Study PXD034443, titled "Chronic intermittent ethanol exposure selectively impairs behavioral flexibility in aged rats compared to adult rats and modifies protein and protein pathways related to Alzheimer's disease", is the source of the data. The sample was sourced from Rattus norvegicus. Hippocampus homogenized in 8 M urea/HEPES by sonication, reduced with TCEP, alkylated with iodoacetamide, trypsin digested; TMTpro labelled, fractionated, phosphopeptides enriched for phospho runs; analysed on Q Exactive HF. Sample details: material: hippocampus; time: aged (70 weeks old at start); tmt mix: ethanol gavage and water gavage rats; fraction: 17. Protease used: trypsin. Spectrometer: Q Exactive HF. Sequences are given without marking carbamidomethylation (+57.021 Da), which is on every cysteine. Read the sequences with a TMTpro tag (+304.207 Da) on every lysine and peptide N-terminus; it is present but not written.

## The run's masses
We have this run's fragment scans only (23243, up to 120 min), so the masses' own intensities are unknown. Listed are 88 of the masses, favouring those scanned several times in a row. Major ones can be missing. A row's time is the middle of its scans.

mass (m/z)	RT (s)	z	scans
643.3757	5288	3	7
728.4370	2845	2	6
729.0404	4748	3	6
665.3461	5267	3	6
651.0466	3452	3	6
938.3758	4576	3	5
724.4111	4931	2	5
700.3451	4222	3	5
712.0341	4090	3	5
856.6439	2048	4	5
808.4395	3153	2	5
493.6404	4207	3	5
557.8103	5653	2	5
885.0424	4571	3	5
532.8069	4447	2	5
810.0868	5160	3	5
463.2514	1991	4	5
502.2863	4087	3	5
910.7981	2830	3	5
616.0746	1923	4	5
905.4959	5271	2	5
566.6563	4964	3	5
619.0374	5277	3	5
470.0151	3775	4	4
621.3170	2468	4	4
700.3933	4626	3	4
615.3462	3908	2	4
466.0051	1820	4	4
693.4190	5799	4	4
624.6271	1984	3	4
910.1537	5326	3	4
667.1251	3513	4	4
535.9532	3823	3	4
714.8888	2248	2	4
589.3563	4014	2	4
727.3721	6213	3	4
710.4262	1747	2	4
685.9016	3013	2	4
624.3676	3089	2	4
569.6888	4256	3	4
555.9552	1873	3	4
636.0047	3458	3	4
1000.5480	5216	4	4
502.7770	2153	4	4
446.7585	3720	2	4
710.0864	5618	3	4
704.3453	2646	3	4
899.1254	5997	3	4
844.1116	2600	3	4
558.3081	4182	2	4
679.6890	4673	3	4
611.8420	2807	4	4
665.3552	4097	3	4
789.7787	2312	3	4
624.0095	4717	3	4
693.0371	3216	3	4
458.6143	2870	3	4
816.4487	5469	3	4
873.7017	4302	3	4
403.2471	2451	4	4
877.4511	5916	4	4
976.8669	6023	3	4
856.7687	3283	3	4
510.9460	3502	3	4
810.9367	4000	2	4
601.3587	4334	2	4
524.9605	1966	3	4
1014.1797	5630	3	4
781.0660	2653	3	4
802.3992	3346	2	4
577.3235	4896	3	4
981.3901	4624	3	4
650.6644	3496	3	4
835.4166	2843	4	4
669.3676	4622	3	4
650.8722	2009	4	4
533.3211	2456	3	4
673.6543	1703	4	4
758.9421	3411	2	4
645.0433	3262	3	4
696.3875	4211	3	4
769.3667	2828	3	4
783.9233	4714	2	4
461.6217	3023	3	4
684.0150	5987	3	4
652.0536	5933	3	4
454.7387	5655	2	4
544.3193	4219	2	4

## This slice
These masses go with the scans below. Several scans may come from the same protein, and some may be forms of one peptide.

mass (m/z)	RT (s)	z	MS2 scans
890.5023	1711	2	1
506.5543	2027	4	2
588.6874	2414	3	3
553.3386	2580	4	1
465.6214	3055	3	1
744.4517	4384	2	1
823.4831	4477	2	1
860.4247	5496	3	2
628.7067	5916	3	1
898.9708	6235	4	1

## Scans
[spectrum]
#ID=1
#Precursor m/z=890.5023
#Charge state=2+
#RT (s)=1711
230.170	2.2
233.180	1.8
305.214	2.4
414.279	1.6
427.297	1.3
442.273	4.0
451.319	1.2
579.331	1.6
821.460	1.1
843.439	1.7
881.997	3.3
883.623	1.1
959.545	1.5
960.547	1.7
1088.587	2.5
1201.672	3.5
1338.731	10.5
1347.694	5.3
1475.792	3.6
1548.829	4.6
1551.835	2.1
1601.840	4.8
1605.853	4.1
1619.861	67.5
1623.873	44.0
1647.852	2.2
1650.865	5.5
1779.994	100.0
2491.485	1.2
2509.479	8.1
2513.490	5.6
Interpreted peaks:
intact tag	305.214
a1	414.279
b1	442.273
y1	451.319
b2	579.331
b4	843.439
y7	1088.587
y8	1201.672
y9	1338.731
precursor	1779.994
Top hit: HHLEALQSSK with a sodium ion in place of a proton (+21.982 Da); the site is not settled - 0.40
Protein: Amphiphysin (Amph, O08838), if the peptide is right

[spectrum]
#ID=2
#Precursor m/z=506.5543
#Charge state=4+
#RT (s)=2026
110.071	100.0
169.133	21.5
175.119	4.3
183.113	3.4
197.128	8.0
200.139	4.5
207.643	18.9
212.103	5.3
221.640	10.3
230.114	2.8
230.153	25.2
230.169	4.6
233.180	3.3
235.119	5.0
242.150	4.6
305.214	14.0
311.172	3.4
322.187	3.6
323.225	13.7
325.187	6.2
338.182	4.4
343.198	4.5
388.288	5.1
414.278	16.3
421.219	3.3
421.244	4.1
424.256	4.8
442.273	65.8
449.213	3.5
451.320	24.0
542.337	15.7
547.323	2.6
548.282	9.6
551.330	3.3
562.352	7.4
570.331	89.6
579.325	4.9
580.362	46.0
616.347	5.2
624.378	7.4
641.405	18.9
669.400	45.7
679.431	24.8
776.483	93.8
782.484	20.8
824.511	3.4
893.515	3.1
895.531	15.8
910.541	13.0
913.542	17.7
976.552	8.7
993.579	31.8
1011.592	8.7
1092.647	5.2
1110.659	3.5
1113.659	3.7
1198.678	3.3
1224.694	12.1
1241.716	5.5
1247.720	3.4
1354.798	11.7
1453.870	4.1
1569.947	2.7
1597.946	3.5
Interpreted peaks:
imm H	110.071
int PV-CO	169.133
int PV	197.128
int QT-H2O	212.103
b1 2+	221.640
int QT	230.114
int HP	235.119
int IQ	242.150
intact tag	305.214
int IQT-H2O	325.187
int TVH	338.182
int IQT	343.198
a1	414.278
b1	442.273
y1	451.320
a2	542.337
b7-NH3 2+	547.323
y2-H2O	562.352
b2	570.331
y2	580.362
a3	641.405
b3	669.400
y3	679.431
y4	776.483
b4	782.484
b5-NH3	893.515
y5-H2O	895.531
b5	910.541
y5	913.542
b6-H2O	993.579
b6	1011.592
b7-H2O	1092.647
b7	1110.659
y7	1113.659
y8-NH3	1224.694
y8	1241.716
b8	1247.720
y9	1354.798
y10	1453.870
Top hit: HQVIQTVHPVEK - 0.99
Protein: Activity-dependent neuroprotector homeobox protein (Adnp, Q9JKL8)

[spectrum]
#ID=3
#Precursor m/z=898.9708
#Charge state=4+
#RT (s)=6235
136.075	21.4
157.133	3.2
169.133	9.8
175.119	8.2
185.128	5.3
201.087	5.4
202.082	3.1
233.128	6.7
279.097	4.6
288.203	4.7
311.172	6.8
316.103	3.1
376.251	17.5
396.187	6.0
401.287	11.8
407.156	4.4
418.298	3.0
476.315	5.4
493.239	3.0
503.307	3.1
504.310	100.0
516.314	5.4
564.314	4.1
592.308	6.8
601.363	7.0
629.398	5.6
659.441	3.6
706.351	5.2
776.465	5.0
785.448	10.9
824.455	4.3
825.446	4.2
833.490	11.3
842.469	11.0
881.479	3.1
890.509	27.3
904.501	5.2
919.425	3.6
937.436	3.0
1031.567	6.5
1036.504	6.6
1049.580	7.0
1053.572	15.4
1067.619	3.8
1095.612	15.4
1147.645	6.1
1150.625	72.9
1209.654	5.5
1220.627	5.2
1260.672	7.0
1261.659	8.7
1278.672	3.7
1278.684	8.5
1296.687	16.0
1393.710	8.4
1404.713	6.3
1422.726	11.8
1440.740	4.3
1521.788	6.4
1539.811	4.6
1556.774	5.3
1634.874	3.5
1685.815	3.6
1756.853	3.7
Interpreted peaks:
imm Y	136.075
int LA-CO	157.133
y1	175.119
int LA	185.128
int AE	201.087
int NS	202.082
int YD	279.097
y2	288.203
int PVN	311.172
b1	376.251
int PPSGG	396.187
y3	401.287
int YDQ	407.156
a2	476.315
int PPSGGP	493.239
b2	504.310
y4	516.314
b3	601.363
y5	629.398
y6	776.465
b5	785.448
b6-H2O	824.455
b6-NH3	825.446
y7	833.490
b6	842.469
b7-H2O	881.479
y8	890.509
y9	1053.572
a9	1067.619
b9	1095.612
y10	1150.625
b10	1209.654
y11-H2O	1260.672
y11-NH3	1261.659
b11-H2O	1278.672
y11	1278.684
b11	1296.687
y12	1393.710
y27 2+	1404.713
b13-H2O	1422.726
b13	1440.740
b14-H2O	1521.788
b14	1539.811
y13	1556.774
b15-H2O	1634.874
y14	1685.815
y15	1756.853
Top hit: AQPPSGGPVNSSGVLALAEYDQPYGGFLDILR - 0.99
Protein: Cyclin-G-associated kinase (Gak, P97874)

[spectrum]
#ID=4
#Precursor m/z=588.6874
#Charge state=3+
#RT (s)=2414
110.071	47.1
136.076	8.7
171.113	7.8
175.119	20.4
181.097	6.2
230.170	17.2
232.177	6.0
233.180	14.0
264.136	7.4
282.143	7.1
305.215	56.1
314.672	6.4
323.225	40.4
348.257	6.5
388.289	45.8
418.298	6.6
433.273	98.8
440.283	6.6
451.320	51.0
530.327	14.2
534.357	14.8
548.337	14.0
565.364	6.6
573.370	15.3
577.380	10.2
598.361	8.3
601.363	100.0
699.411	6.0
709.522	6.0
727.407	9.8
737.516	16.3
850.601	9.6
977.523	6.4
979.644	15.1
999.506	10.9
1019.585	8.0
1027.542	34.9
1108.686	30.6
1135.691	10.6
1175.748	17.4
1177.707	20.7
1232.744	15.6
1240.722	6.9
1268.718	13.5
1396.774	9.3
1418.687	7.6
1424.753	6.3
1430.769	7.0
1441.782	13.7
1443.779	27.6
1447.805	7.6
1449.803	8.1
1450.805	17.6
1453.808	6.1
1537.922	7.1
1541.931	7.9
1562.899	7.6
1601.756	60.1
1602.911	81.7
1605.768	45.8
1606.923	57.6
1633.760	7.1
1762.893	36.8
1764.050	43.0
Interpreted peaks:
y1	175.119
intact tag	305.215
a1	709.522
b1	737.516
y9	1027.542
b5	1177.707
precursor	1764.050
Top hit: KPVEDITPTR - 0.90
Protein: Gamma-tubulin complex component (Tubgcp2, A6HXD6)

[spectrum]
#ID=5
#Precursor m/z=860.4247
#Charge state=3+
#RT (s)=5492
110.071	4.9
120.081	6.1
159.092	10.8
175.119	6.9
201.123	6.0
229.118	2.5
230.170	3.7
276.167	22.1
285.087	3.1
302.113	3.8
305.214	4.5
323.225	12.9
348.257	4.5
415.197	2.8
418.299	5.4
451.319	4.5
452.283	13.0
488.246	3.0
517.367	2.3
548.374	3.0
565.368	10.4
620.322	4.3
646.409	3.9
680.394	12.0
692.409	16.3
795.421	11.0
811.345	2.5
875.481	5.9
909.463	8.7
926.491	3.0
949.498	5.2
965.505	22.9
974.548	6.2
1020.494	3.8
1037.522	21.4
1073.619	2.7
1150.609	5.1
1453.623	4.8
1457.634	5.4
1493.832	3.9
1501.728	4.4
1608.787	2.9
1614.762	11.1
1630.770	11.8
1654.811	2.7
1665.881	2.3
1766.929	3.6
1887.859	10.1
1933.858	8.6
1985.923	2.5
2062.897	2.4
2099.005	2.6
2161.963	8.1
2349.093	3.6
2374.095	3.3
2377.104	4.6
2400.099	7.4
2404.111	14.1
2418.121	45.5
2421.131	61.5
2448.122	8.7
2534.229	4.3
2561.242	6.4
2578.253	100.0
Interpreted peaks:
imm F	120.081
y1	175.119
intact tag	305.214
b1	418.299
b2	517.367
b3	646.409
y6	692.409
b6	949.498
y9	965.505
b12	1614.762
y15	1630.770
b15	1887.859
y18	1933.858
y19	2062.897
y20	2161.963
Top hit: IVEMGDENATLDGTDVLFTGR + a sodium ion in place of a proton (+21.982 Da) (site open) - 0.40
Protein: Putative hydrolase DDAH2 (Ddah2, Q6MG60), if the peptide is right

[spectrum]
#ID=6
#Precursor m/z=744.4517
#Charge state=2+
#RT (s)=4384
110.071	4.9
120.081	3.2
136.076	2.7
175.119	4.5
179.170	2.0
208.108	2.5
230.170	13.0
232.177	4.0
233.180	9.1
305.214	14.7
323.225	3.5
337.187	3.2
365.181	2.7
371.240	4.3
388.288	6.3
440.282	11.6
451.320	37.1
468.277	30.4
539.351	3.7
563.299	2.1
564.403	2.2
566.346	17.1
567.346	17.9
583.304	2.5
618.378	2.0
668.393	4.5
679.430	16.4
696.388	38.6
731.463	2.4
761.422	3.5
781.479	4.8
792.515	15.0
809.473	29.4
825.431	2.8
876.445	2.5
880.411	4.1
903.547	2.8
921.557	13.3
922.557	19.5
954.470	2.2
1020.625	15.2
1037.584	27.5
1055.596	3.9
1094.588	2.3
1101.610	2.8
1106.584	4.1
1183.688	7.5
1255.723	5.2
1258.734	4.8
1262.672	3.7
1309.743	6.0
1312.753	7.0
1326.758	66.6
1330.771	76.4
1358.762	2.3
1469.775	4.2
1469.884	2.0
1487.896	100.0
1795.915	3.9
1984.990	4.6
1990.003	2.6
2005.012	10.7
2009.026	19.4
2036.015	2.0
Interpreted peaks:
imm Y	136.076
intact tag	305.214
a1	440.282
y1	451.320
b1	468.277
a2	539.351
y2	566.346
b2	567.346
a3	668.393
y3	679.430
b3	696.388
a4	781.479
y4	792.515
b4	809.473
y5-H2O	903.547
y5	921.557
b5	922.557
y6	1020.625
b6	1037.584
precursor	1487.896
Top hit: YVELLDK - 0.99
Protein: Adaptor related protein complex 1 subunit sigma 1 (Ap1s1, A0ABK0LEE5)

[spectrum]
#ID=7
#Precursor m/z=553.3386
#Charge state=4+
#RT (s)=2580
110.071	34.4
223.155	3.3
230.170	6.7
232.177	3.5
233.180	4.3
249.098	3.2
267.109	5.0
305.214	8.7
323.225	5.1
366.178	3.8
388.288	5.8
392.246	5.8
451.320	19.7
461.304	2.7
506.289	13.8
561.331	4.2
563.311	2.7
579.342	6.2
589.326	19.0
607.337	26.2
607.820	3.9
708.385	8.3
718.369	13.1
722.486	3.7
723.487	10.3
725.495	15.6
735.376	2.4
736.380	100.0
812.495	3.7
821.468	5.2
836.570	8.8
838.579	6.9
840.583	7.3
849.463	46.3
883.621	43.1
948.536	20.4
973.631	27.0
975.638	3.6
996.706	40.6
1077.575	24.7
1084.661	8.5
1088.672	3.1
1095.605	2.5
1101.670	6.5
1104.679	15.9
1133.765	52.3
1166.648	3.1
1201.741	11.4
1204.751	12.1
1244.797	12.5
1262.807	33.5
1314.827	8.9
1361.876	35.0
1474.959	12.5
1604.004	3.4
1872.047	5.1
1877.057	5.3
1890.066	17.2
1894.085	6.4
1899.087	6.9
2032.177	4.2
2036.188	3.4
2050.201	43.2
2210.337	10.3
Interpreted peaks:
imm H	110.071
int EH-H2O	249.098
int EH	267.109
intact tag	305.214
int VEH	366.178
b1	392.246
y1	451.320
b2	506.289
a3	579.342
b3-H2O	589.326
b3	607.337
b8 2+	607.820
a4	708.385
b4-H2O	718.369
b4	736.380
int EHIK	812.495
a5	821.468
b5	849.463
y2	883.621
b6	948.536
y3	996.706
b7	1077.575
y4	1133.765
y5-H2O	1244.797
y5	1262.807
y6	1361.876
y7	1474.959
y8	1604.004
precursor	2210.337
Top hit: SNTEIVEHIKK - 0.99
Protein: Small ribosomal subunit protein mS25 (Mrps25, Q4QR80)

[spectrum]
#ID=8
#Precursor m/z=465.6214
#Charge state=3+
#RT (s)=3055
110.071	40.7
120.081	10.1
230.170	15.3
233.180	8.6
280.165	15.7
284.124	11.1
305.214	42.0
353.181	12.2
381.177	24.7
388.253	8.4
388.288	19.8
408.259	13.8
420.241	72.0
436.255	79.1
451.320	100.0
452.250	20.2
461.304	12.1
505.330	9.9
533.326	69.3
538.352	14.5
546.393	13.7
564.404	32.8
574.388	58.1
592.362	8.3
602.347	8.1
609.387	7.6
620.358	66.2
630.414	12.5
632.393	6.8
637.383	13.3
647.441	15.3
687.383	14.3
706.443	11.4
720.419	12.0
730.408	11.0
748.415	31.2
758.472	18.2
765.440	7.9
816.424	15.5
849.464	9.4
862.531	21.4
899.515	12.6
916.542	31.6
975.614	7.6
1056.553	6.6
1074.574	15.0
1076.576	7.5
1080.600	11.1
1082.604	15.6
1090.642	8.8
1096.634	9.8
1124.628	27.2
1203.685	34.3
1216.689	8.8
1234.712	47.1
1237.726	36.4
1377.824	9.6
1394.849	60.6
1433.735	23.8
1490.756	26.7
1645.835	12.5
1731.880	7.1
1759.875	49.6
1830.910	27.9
Interpreted peaks:
intact tag	305.214
y4 2+	388.253
b1	420.241
y1	451.320
a2	505.330
b2	533.326
a3	592.362
b3-H2O	602.347
b3	620.358
y3-NH3	630.414
y3	647.441
a4	720.419
b4-H2O	730.408
b4	748.415
y4-NH3	758.472
y5	862.531
y6	975.614
precursor	1394.849
Top hit: DLSQLT[Dehydrated]K - 0.75; alternatively DISQLT[Dehydrated]K - 0.10; alternatively DLSQT[Dehydrated]LK - 0.05
Protein: Glycogen phosphorylase, liver form (Pygl, P09811), if the peptide is right

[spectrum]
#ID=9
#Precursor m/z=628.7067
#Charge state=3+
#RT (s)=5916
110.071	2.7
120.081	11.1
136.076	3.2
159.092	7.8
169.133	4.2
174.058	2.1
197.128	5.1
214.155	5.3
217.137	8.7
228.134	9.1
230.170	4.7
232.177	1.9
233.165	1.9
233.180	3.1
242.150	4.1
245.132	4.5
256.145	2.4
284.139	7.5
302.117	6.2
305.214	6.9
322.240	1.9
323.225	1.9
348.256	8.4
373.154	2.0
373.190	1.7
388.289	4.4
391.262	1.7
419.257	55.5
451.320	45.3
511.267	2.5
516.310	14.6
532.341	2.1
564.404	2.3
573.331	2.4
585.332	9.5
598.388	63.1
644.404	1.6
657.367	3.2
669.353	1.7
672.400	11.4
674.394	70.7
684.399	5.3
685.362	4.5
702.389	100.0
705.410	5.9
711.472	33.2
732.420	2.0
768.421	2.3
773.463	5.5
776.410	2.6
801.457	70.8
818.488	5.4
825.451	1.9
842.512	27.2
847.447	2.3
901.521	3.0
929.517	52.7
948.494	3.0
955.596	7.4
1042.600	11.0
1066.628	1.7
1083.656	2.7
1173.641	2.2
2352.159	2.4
Interpreted peaks:
imm F	120.081
imm W	159.092
int QI-CO	214.155
int IM-CO	217.137
int VQ	228.134
int QI	242.150
int IM	245.132
int PW-CO	256.145
int PW	284.139
intact tag	305.214
int QIM	373.190
a1	391.262
b1	419.257
y1	451.320
int PWVQ	511.267
b2	516.310
y2	598.388
a3	674.394
b3-NH3	685.362
b3	702.389
y3	711.472
a4	773.463
b4	801.457
y4	842.512
a5	901.521
b5	929.517
y5	955.596
b6	1042.600
y6-NH3	1066.628
y6	1083.656
b7	1173.641
Top hit: NPWVQIMLFK - 0.99
Protein: Small ribosomal subunit protein mS25 (Mrps25, Q4QR80)

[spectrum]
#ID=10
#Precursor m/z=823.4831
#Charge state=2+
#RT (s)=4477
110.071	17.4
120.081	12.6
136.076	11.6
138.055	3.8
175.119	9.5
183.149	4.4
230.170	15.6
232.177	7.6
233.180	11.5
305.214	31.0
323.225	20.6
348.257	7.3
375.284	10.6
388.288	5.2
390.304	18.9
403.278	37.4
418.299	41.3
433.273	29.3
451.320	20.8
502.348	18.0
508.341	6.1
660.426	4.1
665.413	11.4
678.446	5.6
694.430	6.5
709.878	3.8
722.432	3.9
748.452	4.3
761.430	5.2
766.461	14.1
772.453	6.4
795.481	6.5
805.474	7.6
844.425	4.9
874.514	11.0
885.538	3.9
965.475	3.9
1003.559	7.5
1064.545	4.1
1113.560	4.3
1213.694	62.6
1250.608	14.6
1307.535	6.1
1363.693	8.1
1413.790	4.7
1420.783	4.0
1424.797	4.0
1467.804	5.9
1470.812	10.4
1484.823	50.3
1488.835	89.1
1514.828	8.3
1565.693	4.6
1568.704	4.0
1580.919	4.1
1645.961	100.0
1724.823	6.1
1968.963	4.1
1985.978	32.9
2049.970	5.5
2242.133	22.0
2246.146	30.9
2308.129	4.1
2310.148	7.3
Interpreted peaks:
imm Y	136.076
y1	175.119
intact tag	305.214
b1	433.273
y7	761.430
b4	772.453
y8	874.514
b5	885.538
y9	1003.559
y11	1213.694
precursor	1645.961
Top hit: QPIEIYGPVGLR - 0.90
Protein: Zinc phosphodiesterase ELAC protein 1 (Elac1, D3ZB91)

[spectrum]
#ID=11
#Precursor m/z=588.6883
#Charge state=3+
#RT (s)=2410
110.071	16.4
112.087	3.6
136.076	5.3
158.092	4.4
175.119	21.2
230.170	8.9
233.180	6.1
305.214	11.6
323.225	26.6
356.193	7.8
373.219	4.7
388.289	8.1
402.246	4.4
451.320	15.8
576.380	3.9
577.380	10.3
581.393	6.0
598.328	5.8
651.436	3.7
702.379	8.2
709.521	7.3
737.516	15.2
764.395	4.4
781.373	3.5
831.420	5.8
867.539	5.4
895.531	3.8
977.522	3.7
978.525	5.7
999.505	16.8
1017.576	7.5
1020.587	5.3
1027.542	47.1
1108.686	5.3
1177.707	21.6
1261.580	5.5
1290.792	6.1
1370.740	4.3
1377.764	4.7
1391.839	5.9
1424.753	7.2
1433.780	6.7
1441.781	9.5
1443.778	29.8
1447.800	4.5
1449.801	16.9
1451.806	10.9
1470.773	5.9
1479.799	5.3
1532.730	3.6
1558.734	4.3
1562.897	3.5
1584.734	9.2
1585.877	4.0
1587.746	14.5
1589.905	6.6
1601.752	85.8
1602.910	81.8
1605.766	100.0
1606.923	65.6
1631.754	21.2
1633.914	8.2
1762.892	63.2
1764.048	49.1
The same precursor as scan 4 and at about the same time. Recurring here: that scan's b1, b5, y1 and y9.
Interpreted peaks:
imm R-NH3	112.087
y1-NH3	158.092
y1	175.119
intact tag	305.214
y3-NH3	356.193
y3	373.219
y6	702.379
a1	709.521
b1	737.516
y7	831.420
y9	1027.542
b5	1177.707
b6	1290.792
b7	1391.839
precursor	1764.048
Top hit: KPVEDITPTR - 0.99
Protein: Gamma-tubulin complex component (Tubgcp2, A6HXD6)

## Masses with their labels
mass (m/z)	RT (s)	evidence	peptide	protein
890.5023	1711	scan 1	HHLEALQSSK plus a sodium ion in place of a proton (+21.982 Da), site not determined (only a guess)	Amph, if the peptide is right
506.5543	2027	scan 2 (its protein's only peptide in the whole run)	HQVIQTVHPVEK	Adnp (rests on one peptide)
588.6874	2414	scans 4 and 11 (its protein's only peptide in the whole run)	KPVEDITPTR	Tubgcp2 (rests on one peptide)
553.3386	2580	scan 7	SNTEIVEHIKK	Mrps25
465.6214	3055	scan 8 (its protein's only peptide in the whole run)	DLSQLT[Dehydrated]K (uncertain)	Pygl, if the peptide is right (rests on one peptide)
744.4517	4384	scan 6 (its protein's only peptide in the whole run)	YVELLDK	Ap1s1 (rests on one peptide)
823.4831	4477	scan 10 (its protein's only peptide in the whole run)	QPIEIYGPVGLR	Elac1 (rests on one peptide)
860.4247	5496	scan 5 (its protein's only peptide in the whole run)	IVEMGDENATLDGTDVLFTGR with a sodium ion in place of a proton (+21.982 Da); the site is not settled (only a guess)	Ddah2, if the peptide is right (rests on one peptide)
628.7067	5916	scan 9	NPWVQIMLFK	Mrps25
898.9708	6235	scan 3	AQPPSGGPVNSSGVLALAEYDQPYGGFLDILR	Gak

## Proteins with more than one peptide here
- Scans 7 and 9: 2 peptides of Small ribosomal subunit protein mS25 (Mrps25, Q4QR80). These scans cover residues 59-68 and 94-104 of its 171 residues.